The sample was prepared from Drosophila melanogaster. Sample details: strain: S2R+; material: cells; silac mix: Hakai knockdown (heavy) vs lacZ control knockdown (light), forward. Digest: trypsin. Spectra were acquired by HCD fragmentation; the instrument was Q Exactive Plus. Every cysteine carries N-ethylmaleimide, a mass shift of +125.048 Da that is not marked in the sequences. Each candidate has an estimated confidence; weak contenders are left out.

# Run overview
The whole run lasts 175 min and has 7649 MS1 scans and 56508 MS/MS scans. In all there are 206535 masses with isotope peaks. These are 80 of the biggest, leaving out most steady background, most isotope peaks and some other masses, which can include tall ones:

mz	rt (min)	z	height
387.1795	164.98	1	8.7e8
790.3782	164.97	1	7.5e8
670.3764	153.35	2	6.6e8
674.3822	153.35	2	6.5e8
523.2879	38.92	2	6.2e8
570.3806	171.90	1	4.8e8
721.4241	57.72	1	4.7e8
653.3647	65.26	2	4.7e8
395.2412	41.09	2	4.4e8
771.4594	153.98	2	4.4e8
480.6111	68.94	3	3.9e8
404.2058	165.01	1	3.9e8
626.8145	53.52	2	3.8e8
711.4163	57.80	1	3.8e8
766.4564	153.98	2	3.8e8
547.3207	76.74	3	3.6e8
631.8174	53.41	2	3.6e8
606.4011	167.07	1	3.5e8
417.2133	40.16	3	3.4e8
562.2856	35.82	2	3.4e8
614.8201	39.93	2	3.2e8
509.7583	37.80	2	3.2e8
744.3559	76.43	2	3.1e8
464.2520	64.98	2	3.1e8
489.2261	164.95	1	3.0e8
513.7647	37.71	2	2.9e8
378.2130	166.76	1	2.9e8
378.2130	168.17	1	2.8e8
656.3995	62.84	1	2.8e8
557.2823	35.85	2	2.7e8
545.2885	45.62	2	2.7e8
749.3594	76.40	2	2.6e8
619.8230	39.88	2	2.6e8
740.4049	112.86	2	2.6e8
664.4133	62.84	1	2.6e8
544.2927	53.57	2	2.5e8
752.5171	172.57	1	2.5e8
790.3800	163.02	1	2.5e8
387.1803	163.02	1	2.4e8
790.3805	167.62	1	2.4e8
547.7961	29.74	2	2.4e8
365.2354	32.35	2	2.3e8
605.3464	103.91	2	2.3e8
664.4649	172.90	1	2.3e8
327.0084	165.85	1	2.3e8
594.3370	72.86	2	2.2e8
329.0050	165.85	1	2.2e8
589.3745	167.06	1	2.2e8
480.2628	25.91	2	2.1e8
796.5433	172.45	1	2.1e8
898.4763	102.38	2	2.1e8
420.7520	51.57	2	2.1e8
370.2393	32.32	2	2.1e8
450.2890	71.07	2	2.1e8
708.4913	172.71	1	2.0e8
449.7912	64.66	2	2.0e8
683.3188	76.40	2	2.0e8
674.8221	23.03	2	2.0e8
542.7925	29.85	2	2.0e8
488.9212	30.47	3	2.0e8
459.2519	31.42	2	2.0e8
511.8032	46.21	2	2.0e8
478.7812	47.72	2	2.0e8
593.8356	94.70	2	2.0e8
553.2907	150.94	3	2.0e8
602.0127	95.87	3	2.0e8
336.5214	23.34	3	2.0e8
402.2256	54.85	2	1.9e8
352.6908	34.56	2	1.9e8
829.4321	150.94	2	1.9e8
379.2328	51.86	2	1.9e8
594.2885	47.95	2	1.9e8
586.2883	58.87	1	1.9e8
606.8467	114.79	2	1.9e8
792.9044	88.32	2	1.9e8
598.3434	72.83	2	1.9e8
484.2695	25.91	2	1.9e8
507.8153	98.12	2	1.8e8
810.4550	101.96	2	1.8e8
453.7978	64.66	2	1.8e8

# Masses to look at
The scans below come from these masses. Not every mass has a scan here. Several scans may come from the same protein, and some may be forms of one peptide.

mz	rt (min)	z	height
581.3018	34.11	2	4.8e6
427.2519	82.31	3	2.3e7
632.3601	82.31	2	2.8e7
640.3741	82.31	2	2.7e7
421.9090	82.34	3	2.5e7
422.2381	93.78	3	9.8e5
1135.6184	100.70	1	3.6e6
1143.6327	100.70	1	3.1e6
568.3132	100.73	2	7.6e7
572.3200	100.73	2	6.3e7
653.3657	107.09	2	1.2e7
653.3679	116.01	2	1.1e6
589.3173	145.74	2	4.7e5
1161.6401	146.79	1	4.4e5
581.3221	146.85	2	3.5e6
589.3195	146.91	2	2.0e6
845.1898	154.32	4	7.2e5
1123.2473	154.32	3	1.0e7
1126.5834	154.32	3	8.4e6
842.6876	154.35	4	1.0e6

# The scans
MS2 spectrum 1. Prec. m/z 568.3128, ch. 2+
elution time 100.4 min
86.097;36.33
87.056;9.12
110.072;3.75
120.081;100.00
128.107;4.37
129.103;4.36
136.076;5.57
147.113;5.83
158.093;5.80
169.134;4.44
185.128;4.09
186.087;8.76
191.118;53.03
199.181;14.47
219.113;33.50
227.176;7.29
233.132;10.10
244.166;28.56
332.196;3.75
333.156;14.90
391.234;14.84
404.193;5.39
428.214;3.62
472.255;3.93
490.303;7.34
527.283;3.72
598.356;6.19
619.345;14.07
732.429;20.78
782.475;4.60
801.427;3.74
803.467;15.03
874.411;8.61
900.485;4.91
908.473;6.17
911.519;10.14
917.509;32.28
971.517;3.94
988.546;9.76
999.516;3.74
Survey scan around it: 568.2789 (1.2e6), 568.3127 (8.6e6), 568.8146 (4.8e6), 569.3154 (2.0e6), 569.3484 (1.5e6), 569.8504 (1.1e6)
Explained peaks: 147.113 y1 +K | 244.166 y2 +P | 391.234 y3 +F | 490.303 y4 +V | 619.345 y5 +E | 732.429 y6 +L | 803.467 y7 +A | 917.509 y8 +N | 988.546 y9 +A | 219.113 b2 +FA | 333.156 b3 +N | 404.193 b4 +A | 129.103 y1-H2O | 900.485 y8-NH3 | 191.118 a2 | 158.093 internal-AN-CO | 185.128 internal-AL | 186.087 internal-AN | 428.214 internal-NALE | 86.097 immonium L/I | 87.056 immonium N | 120.081 immonium F
Candidates: {"FANALEVFPK": "near certain"}

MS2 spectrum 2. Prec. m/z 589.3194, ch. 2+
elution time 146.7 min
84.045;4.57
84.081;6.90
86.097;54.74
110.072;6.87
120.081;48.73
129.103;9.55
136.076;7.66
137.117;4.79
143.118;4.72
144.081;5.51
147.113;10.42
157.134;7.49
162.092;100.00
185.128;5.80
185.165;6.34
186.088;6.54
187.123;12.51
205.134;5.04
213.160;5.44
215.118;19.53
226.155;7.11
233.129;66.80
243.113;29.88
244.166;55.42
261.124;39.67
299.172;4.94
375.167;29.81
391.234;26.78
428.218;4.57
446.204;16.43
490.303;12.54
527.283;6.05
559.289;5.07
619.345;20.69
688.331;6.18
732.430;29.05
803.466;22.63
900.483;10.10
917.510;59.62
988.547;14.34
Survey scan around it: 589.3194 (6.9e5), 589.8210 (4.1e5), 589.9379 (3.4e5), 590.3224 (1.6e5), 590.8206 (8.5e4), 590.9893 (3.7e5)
Relative to scan 1, this peptide measures about 42.01 Da heavier. Recurring here: that scan's y2, y3, y4, y5, y6, y7, y8 and y9. Moved by the same mass: that scan's b2 to 261.124, b3 to 375.167, b4 to 446.204.
Explained peaks: 147.113 y1 +K | 244.166 y2 +P | 391.234 y3 +F | 490.303 y4 +V | 619.345 y5 +E | 732.430 y6 +L | 803.466 y7 +A | 917.510 y8 +N | 988.547 y9 +A | 261.124 b2 +[Acetyl]-FA | 375.167 b3 +N | 446.204 b4 +A | 559.289 b5 +L | 688.331 b6 +E | 129.103 y1-H2O | 226.155 y2-H2O | 900.483 y8-NH3 | 243.113 b2-H2O | 162.092 a1 | 233.129 a2 | 157.134 internal-AL-CO | 185.128 internal-AL | 186.088 internal-AN | 299.172 internal-NAL | 84.045 immonium E-H2O | 84.081 immonium K-NH3 | 86.097 immonium L/I | 120.081 immonium F
Candidates: {"[Acetyl]-FANALEVFPK": "very likely"}

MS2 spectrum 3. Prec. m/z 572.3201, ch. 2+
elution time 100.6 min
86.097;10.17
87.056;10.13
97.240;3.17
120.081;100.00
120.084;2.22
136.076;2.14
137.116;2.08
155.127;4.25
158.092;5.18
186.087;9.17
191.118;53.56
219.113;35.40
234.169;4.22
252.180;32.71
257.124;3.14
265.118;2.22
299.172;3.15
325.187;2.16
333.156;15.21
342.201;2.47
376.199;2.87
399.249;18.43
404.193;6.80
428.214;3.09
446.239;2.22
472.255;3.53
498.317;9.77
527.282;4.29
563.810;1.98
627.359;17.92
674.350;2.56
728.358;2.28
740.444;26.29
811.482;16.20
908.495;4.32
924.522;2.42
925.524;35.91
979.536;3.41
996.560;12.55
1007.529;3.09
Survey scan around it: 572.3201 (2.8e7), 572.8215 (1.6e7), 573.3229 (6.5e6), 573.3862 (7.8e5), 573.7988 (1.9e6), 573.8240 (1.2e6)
Relative to scan 1, this peptide measures about 8.01 Da heavier. The peaks in common include scan 1's b2, b3 and b4. Moved by the same mass: scan 1's y1 to 155.127, y2 to 252.180, y3 to 399.249, y4 to 498.317, y5 to 627.359.
Explained peaks: 155.127 y1 +K[Label:13C(6)15N(2)] | 252.180 y2 +P | 399.249 y3 +F | 498.317 y4 +V | 627.359 y5 +E | 740.444 y6 +L | 811.482 y7 +A | 925.524 y8 +N | 996.560 y9 +A | 219.113 b2 +FA | 333.156 b3 +N | 404.193 b4 +A | 137.116 y1-H2O | 234.169 y2-H2O | 908.495 y8-NH3 | 979.536 y9-NH3 | 728.358 b7-NH3 | 191.118 a2 | 376.199 a4 | 563.810 parent-NH3^2 | 158.092 internal-AN-CO | 186.087 internal-AN | 257.124 internal-ANA | 299.172 internal-NAL | 342.201 internal-LEV | 428.214 internal-NALE | 86.097 immonium L/I | 87.056 immonium N | 120.081 immonium F
Candidates: {"FANALEVFPK[Label:13C(6)15N(2)]": "near certain"}

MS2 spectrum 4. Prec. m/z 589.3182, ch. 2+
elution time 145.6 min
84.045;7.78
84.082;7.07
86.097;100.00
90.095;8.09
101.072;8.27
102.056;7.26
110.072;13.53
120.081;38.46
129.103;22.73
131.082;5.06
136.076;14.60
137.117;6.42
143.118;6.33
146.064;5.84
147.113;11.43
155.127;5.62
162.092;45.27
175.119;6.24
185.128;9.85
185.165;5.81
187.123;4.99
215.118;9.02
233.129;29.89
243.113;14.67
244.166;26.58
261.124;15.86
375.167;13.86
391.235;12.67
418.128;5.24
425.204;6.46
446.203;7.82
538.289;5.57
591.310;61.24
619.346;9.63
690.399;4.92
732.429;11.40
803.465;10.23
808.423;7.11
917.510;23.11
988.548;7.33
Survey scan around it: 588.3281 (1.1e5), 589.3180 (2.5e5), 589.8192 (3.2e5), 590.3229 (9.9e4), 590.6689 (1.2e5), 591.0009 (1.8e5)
The same precursor as scan 2. The peaks in common include scan 2's y1, y2, y3, y5, y6, y7, y8 and y9.
Explained peaks: 147.113 y1 +K | 244.166 y2 +P | 391.235 y3 +F | 619.346 y5 +EV | 732.429 y6 +L | 803.465 y7 +A | 917.510 y8 +N | 988.548 y9 +A | 261.124 b2 +[Acetyl]-FA | 375.167 b3 +N | 446.203 b4 +A | 129.103 y1-H2O | 243.113 b2-H2O | 162.092 a1 | 233.129 a2 | 185.128 internal-AL | 84.045 immonium E-H2O | 84.082 immonium K-NH3 | 86.097 immonium L/I | 102.056 immonium E | 120.081 immonium F
Candidates: {"[Acetyl]-FANALEVFPK": "very likely"}

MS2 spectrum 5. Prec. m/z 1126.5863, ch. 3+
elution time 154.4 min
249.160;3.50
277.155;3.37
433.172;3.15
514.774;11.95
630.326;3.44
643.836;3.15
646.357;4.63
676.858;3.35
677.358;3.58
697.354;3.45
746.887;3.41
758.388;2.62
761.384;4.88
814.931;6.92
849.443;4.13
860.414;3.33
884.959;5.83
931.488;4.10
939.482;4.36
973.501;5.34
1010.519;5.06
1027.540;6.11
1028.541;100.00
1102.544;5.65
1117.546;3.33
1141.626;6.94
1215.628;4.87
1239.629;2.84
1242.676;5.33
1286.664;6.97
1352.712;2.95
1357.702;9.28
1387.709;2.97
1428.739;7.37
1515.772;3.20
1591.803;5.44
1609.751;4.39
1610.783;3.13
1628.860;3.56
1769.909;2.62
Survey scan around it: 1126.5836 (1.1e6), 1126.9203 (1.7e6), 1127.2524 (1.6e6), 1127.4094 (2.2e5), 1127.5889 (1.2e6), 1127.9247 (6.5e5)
Explained peaks: 646.357 y5 | 761.384 y6 +D | 931.488 y8 +GL | 1028.541 y9 +P | 514.774 y9^2 | 1141.626 y10 +L | 1242.676 y11 +T | 1357.702 y12 +D | 1428.739 y13 +A | 1591.803 y14 +Y | 277.155 b2 +YL | 630.326 b7 | 860.414 b9 +TE | 973.501 b10 +I | 1102.544 b11 +E | 1215.628 b12 +L | 1286.664 b13 +A | 1387.709 b14 +T | 1515.772 b15 +Q | 1628.860 b16 +L | 1769.909 b18-NH3 | 249.160 a2
Candidates: {"YLPGAGATEIELATQLSAYADTLPGLDQYAVR[Label:13C(6)15N(4)]": "very likely"}

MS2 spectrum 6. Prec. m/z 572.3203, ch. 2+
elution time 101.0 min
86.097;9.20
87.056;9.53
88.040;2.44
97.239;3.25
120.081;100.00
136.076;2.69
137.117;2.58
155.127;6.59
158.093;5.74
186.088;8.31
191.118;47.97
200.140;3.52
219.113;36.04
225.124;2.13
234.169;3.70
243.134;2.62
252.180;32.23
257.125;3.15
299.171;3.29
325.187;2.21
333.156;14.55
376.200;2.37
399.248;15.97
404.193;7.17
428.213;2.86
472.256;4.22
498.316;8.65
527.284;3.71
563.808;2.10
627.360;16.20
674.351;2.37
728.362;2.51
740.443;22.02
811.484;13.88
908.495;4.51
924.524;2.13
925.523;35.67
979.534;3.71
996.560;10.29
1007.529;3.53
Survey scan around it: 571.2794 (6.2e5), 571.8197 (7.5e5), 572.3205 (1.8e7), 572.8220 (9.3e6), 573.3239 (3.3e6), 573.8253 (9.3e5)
Same precursor as scan 3 and at about the same time. Recurring here: that scan's y2, y3, y4, y5, y6, y7, y8 and y9.
Explained peaks: 155.127 y1 +K[Label:13C(6)15N(2)] | 252.180 y2 +P | 399.248 y3 +F | 498.316 y4 +V | 627.360 y5 +E | 740.443 y6 +L | 811.484 y7 +A | 925.523 y8 +N | 996.560 y9 +A | 219.113 b2 +FA | 333.156 b3 +N | 404.193 b4 +A | 137.117 y1-H2O | 234.169 y2-H2O | 908.495 y8-NH3 | 979.534 y9-NH3 | 728.362 b7-NH3 | 191.118 a2 | 376.200 a4 | 563.808 parent-NH3^2 | 158.093 internal-AN-CO | 186.088 internal-AN | 225.124 internal-LE-H2O | 243.134 internal-LE | 257.125 internal-ANA | 299.171 internal-NAL | 428.213 internal-NALE | 86.097 immonium L/I | 87.056 immonium N | 120.081 immonium F
Candidates: {"FANALEVFPK[Label:13C(6)15N(2)]": "near certain"}

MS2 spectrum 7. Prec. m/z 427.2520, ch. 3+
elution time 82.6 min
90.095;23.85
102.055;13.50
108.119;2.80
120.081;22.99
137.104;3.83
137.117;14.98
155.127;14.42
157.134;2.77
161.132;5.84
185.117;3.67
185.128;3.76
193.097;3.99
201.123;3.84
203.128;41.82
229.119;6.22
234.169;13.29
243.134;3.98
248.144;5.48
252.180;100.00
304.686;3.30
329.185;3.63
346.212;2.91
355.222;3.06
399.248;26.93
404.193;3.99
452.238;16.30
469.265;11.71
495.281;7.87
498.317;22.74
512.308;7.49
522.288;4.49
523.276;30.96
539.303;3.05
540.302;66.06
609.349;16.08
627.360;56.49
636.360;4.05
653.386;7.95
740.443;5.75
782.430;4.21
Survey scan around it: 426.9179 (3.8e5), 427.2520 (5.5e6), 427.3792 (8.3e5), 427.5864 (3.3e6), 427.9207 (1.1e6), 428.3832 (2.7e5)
Compared with scan 6, the neutral mass is about 136.11 Da heavier. Shared peaks include scan 6's y1, y2, y3, y4, y5 and y6. Shifted by that mass: that scan's b2 to 355.222 (b3 here), b3 to 469.265 (b4 here), b4 to 540.302 (b5 here).
Explained peaks: 155.127 y1 +K[Label:13C(6)15N(2)] | 252.180 y2 +P | 399.248 y3 +F | 498.317 y4 +V | 627.360 y5 +E | 740.443 y6 +L | 355.222 b3 +K[Label:13C(6)15N(2)]FA | 469.265 b4 +N | 540.302 b5 +A | 653.386 b6 +L | 782.430 b7 +E | 137.117 y1-H2O | 234.169 y2-H2O | 609.349 y5-H2O | 452.238 b4-NH3 | 522.288 b5-H2O | 523.276 b5-NH3 | 636.360 b6-NH3 | 512.308 a5 | 157.134 internal-AL-CO | 185.128 internal-AL | 201.123 internal-EV-CO | 229.119 internal-EV | 243.134 internal-LE | 404.193 internal-FANA | 102.055 immonium E | 120.081 immonium F
Candidates: {"K[Label:13C(6)15N(2)]FANALEVFPK[Label:13C(6)15N(2)]": "near certain"}

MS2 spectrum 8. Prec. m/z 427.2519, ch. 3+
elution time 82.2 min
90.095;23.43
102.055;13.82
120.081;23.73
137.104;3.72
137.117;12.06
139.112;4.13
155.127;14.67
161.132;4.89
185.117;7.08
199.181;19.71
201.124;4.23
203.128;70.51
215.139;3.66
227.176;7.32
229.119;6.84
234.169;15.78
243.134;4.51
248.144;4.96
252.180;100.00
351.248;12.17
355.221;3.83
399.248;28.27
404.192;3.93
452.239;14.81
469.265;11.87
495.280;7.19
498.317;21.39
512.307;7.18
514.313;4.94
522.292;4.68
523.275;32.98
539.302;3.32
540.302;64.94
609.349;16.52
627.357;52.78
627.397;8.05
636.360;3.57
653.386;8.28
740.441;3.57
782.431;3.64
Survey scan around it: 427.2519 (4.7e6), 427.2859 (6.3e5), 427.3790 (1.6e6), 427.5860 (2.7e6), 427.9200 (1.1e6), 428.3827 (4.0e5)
The same precursor as scan 7 and at about the same time. Shared peaks include that scan's b6, b7, y1, y2, y3, y4, y5 and y6.
Explained peaks: 155.127 y1 +K[Label:13C(6)15N(2)] | 252.180 y2 +P | 399.248 y3 +F | 498.317 y4 +V | 627.357 y5 +E | 740.441 y6 +L | 355.221 b3 +K[Label:13C(6)15N(2)]FA | 469.265 b4 +N | 540.302 b5 +A | 653.386 b6 +L | 782.431 b7 +E | 137.117 y1-H2O | 234.169 y2-H2O | 609.349 y5-H2O | 452.239 b4-NH3 | 522.292 b5-H2O | 523.275 b5-NH3 | 636.360 b6-NH3 | 512.307 a5 | 201.124 internal-EV-CO | 215.139 internal-LE-CO | 229.119 internal-EV | 243.134 internal-LE | 404.192 internal-FANA | 102.055 immonium E | 120.081 immonium F
Candidates: {"K[Label:13C(6)15N(2)]FANALEVFPK[Label:13C(6)15N(2)]": "near certain"}

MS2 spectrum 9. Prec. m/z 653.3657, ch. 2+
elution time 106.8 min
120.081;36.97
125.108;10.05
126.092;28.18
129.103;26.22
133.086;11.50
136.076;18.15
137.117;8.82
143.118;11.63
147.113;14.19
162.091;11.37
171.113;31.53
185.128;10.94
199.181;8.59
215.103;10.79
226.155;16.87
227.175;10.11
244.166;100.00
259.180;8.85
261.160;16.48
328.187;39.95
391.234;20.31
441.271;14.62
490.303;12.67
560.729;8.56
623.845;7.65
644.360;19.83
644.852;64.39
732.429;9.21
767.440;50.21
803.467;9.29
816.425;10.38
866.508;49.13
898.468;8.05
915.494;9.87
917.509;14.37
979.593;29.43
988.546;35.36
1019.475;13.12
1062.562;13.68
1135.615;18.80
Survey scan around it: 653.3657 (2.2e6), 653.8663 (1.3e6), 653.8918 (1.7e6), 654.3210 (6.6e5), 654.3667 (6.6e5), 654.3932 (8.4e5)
Compared with scan 2, the neutral mass is about 128.09 Da heavier. Recurring here: that scan's y1, y2, y3, y4, y6, y7, y8 and y9. Shifted by that mass: scan 2's b6 to 816.425 (b7 here).
Explained peaks: 147.113 y1 +K | 244.166 y2 +P | 391.234 y3 +F | 490.303 y4 +V | 732.429 y6 +LE | 803.467 y7 +A | 917.509 y8 +N | 988.546 y9 +A | 1135.615 y10 +F | 171.113 b1 +[Acetyl]-K | 816.425 b7 | 915.494 b8 +V | 1062.562 b9 +F | 129.103 y1-H2O | 226.155 y2-H2O | 898.468 b8-NH3 | 143.118 a1 | 644.360 parent-H2O^2 | 644.852 parent-NH3^2 | 185.128 internal-AL | 120.081 immonium F
Candidates: {"[Acetyl]-KFANALEVFPK": "very likely"}

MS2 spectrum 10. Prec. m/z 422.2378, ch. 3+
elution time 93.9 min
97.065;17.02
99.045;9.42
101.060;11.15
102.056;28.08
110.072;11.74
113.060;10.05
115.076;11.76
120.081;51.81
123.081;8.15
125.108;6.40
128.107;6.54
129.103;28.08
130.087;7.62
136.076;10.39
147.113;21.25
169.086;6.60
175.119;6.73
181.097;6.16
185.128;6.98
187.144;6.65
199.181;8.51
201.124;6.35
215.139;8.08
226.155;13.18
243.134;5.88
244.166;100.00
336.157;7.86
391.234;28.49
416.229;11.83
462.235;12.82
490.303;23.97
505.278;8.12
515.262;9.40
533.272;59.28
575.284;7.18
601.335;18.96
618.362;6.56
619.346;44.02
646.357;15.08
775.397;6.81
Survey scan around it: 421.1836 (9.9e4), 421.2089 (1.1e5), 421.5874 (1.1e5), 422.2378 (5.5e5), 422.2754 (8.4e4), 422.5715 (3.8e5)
Against scan 9, this peptide measures about 41.03 Da lighter. The peaks in common include that scan's y1, y2, y3 and y4. Moved by the same mass: that scan's b7 to 775.397.
Explained peaks: 147.113 y1 +K | 244.166 y2 +P | 391.234 y3 +F | 490.303 y4 +V | 619.346 y5 +E | 462.235 b4 | 533.272 b5 +A | 646.357 b6 +L | 775.397 b7 +E | 129.103 y1-H2O | 130.087 y1-NH3 | 226.155 y2-H2O | 601.335 y5-H2O | 515.262 b5-H2O | 505.278 a5 | 618.362 a6 | 416.229 parent-H2O^3 | 185.128 internal-AL | 215.139 internal-LE-CO | 243.134 internal-LE | 102.056 immonium E | 120.081 immonium F
Candidates: {"KFAN[Deamidated]ALEVFPK": "near certain"}

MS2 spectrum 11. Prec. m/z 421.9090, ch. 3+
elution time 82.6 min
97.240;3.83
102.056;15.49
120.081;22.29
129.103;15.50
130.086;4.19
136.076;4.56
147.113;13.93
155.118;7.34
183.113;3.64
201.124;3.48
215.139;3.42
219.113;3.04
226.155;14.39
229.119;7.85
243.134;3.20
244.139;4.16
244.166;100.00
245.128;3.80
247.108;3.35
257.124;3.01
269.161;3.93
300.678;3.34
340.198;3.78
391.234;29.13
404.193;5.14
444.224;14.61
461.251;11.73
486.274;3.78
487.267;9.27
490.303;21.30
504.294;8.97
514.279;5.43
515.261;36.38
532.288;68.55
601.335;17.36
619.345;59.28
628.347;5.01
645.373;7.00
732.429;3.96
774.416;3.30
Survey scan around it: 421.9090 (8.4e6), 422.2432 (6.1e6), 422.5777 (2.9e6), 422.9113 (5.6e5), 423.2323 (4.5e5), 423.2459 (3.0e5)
Against scan 10, this peptide measures about 0.99 Da lighter. Recurring here: scan 10's y1, y2, y3, y4 and y5. Moved by the same mass: that scan's b4 to 461.251, b5 to 532.288, b6 to 645.373, b7 to 774.416.
Explained peaks: 147.113 y1 +K | 244.166 y2 +P | 391.234 y3 +F | 490.303 y4 +V | 619.345 y5 +E | 732.429 y6 +L | 461.251 b4 | 532.288 b5 +A | 645.373 b6 +L | 774.416 b7 +E | 129.103 y1-H2O | 130.086 y1-NH3 | 226.155 y2-H2O | 601.335 y5-H2O | 444.224 b4-NH3 | 514.279 b5-H2O | 515.261 b5-NH3 | 628.347 b6-NH3 | 504.294 a5 | 201.124 internal-EV-CO | 215.139 internal-LE-CO | 219.113 internal-FA | 229.119 internal-EV | 243.134 internal-LE | 245.128 internal-FP | 257.124 internal-ANA | 404.193 internal-FANA | 102.056 immonium E | 120.081 immonium F
Candidates: {"KFANALEVFPK": "near certain"}

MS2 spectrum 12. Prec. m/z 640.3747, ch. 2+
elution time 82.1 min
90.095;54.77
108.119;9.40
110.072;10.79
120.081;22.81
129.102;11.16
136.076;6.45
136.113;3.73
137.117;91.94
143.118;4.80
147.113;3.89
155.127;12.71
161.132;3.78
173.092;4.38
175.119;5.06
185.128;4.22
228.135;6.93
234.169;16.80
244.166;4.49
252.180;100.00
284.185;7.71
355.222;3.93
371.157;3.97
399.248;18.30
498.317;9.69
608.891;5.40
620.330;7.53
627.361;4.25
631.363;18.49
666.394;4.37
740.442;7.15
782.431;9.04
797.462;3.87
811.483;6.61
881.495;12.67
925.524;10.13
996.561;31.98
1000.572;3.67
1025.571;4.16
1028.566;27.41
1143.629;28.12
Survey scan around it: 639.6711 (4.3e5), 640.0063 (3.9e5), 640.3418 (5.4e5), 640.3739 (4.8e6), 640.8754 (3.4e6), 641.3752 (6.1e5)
Same neutral mass as scan 7, in a different charge state and at about the same time. Recurring here: that scan's b3, b7, y1, y2, y3, y4, y5 and y6.
Explained peaks: 155.127 y1 +K[Label:13C(6)15N(2)] | 252.180 y2 +P | 399.248 y3 +F | 498.317 y4 +V | 627.361 y5 +E | 740.442 y6 +L | 811.483 y7 +A | 925.524 y8 +N | 996.561 y9 +A | 1143.629 y10 +F | 284.185 b2 +K[Label:13C(6)15N(2)]F | 355.222 b3 +A | 782.431 b7 | 881.495 b8 +V | 1028.566 b9 +F | 137.117 y1-H2O | 234.169 y2-H2O | 1000.572 a9 | 631.363 parent-H2O^2 | 185.128 internal-AL | 120.081 immonium F
Candidates: {"K[Label:13C(6)15N(2)]FANALEVFPK[Label:13C(6)15N(2)]": "near certain"}

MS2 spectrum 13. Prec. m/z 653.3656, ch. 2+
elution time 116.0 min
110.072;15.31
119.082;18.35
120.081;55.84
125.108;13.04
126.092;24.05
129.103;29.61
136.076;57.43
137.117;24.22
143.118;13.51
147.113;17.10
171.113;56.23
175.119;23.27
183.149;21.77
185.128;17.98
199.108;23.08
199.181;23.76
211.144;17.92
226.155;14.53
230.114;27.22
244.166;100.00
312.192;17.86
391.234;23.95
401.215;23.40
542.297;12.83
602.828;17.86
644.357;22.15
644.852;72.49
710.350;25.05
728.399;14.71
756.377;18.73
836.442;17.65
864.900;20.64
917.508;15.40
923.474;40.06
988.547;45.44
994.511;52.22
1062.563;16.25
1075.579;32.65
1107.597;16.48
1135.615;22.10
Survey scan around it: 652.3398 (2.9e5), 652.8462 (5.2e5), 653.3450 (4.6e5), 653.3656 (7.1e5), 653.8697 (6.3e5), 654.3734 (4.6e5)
Same precursor as scan 9, but 9 min later. Recurring here: scan 9's b1, b9, y1, y2, y3, y8, y9 and y10.
Explained peaks: 147.113 y1 +K | 244.166 y2 +P | 391.234 y3 +F | 917.508 y8 | 988.547 y9 +A | 1135.615 y10 +F | 171.113 b1 +[Acetyl]-K | 1062.563 b9 | 129.103 y1-H2O | 226.155 y2-H2O | 143.118 a1 | 644.357 parent-H2O^2 | 644.852 parent-NH3^2 | 185.128 internal-AL | 120.081 immonium F
Candidates: {"[Acetyl]-KFANALEVFPK": "very likely"}

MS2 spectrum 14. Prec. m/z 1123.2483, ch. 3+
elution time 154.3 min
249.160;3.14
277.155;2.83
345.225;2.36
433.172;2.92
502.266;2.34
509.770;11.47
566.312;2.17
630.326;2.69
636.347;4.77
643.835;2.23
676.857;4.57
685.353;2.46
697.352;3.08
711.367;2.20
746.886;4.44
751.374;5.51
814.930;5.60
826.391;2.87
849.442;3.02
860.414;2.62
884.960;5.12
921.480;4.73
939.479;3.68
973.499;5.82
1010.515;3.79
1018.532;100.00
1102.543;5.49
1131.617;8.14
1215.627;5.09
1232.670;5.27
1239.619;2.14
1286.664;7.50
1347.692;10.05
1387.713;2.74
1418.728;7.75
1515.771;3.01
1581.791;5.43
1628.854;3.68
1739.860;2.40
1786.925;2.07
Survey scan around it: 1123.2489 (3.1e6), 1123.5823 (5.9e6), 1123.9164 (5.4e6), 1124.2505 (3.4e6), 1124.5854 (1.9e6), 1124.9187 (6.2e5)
Compared with scan 5, the neutral mass is about 10.01 Da lighter. Shared peaks include scan 5's b9, b10, b11, b12, b13, b14, b15 and b16. Shifted by that mass, divided by the ion's charge: that scan's y5 to 636.347, y6 to 751.374, y8 to 921.480, y9 to 1018.532, y9^2 to 509.770.
Explained peaks: 345.225 y3 +AVR | 636.347 y5 +QY | 751.374 y6 +D | 921.480 y8 +GL | 1018.532 y9 +P | 509.770 y9^2 | 1131.617 y10 +L | 566.312 y10^2 | 1232.670 y11 +T | 1347.692 y12 +D | 1418.728 y13 +A | 1581.791 y14 +Y | 1739.860 y16 +SA | 277.155 b2 +YL | 502.266 b5 +PGA | 630.326 b7 +GA | 860.414 b9 +TE | 973.499 b10 +I | 1102.543 b11 +E | 1215.627 b12 +L | 1286.664 b13 +A | 1387.713 b14 +T | 1515.771 b15 +Q | 1628.854 b16 +L | 1786.925 b18 +SA | 249.160 a2
Candidates: {"YLPGAGATEIELATQLSAYADTLPGLDQYAVR": "near certain"}

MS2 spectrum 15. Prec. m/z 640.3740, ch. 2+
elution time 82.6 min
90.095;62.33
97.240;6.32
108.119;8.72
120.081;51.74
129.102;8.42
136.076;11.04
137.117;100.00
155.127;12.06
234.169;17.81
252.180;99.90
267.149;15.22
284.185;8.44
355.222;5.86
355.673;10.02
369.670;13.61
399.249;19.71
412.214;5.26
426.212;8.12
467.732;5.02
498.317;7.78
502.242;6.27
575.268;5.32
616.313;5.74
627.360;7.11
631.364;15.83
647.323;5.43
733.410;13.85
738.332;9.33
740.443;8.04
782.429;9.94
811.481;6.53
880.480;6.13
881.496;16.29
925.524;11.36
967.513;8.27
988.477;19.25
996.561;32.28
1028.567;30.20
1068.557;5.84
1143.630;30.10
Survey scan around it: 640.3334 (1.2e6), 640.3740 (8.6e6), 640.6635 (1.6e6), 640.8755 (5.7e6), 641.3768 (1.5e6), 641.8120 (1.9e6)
Same neutral mass as scan 8, at another charge and at about the same time. Recurring here: that scan's b3, b7, y1, y2, y3, y4, y5 and y6.
Explained peaks: 155.127 y1 +K[Label:13C(6)15N(2)] | 252.180 y2 +P | 399.249 y3 +F | 498.317 y4 +V | 627.360 y5 +E | 740.443 y6 +L | 811.481 y7 +A | 925.524 y8 +N | 996.561 y9 +A | 1143.630 y10 +F | 284.185 b2 +K[Label:13C(6)15N(2)]F | 355.222 b3 +A | 782.429 b7 | 881.496 b8 +V | 1028.567 b9 +F | 137.117 y1-H2O | 234.169 y2-H2O | 631.364 parent-H2O^2 | 120.081 immonium F
Candidates: {"K[Label:13C(6)15N(2)]FANALEVFPK[Label:13C(6)15N(2)]": "near certain"}

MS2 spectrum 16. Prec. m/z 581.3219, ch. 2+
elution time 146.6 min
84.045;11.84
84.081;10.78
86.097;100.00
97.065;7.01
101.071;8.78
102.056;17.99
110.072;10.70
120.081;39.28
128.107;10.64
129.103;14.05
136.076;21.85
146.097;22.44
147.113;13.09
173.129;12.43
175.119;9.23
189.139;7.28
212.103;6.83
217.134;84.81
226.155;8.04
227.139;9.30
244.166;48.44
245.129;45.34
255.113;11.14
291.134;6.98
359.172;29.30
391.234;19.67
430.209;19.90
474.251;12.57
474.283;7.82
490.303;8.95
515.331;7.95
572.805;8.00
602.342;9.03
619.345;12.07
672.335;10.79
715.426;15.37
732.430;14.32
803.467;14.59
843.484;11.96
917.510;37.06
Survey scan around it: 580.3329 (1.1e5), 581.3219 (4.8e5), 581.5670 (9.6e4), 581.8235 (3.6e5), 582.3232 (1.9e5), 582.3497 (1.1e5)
Relative to scan 1, this peptide measures about 26.02 Da heavier. The peaks in common include scan 1's y1, y2, y3, y4, y5, y6, y7 and y8. Moved by the same mass: that scan's b2 to 245.129, b3 to 359.172, b4 to 430.209.
Explained peaks: 147.113 y1 +K | 244.166 y2 +P | 391.234 y3 +F | 490.303 y4 +V | 619.345 y5 +E | 732.430 y6 +L | 803.467 y7 +A | 917.510 y8 +N | 245.129 b2 +[Delta:H(2)C(2)]-FA | 359.172 b3 +N | 430.209 b4 +A | 672.335 b6 +LE | 129.103 y1-H2O | 226.155 y2-H2O | 227.139 y2-NH3 | 146.097 a1 | 217.134 a2 | 572.805 parent-NH3^2 | 84.045 immonium E-H2O | 84.081 immonium K-NH3 | 86.097 immonium L/I | 102.056 immonium E | 120.081 immonium F
Candidates: {"[Delta:H(2)C(2)]-FANALEVFPK": "very likely"}

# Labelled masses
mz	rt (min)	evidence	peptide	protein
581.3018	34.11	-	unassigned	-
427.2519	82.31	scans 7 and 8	K[Label:13C(6)15N(2)]FANALEVFPK[Label:13C(6)15N(2)]	CCT8
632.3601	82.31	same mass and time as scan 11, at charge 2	KFANALEVFPK	CCT8
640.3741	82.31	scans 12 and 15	K[Label:13C(6)15N(2)]FANALEVFPK[Label:13C(6)15N(2)]	CCT8
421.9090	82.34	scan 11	KFANALEVFPK	CCT8
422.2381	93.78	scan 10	KFAN[Deamidated]ALEVFPK	CCT8
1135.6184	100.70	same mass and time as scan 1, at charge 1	FANALEVFPK	CCT8
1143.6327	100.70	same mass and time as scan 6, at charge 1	FANALEVFPK[Label:13C(6)15N(2)]	CCT8
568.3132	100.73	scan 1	FANALEVFPK	CCT8
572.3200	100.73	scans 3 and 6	FANALEVFPK[Label:13C(6)15N(2)]	CCT8
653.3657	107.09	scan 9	[Acetyl]-KFANALEVFPK	CCT8
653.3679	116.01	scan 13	[Acetyl]-KFANALEVFPK	CCT8
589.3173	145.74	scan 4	[Acetyl]-FANALEVFPK	CCT8
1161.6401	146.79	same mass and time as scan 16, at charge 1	[Delta:H(2)C(2)]-FANALEVFPK	CCT8
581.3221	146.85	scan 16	[Delta:H(2)C(2)]-FANALEVFPK	CCT8
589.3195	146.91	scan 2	[Acetyl]-FANALEVFPK	CCT8
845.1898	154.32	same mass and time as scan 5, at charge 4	YLPGAGATEIELATQLSAYADTLPGLDQYAVR[Label:13C(6)15N(4)]	CCT8
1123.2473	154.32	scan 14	YLPGAGATEIELATQLSAYADTLPGLDQYAVR	CCT8
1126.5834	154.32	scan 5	YLPGAGATEIELATQLSAYADTLPGLDQYAVR[Label:13C(6)15N(4)]	CCT8
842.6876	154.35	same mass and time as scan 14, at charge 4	YLPGAGATEIELATQLSAYADTLPGLDQYAVR	CCT8

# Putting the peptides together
- Scans 1, 2, 3, 4, 5, 6, 7, 8, 9, 10, 11, 12, 13, 14, 15 and 16: 3 peptides of T-complex protein 1 subunit theta (CCT8, Q7K3J0). These scans cover residues 408-450 of its 546 residues.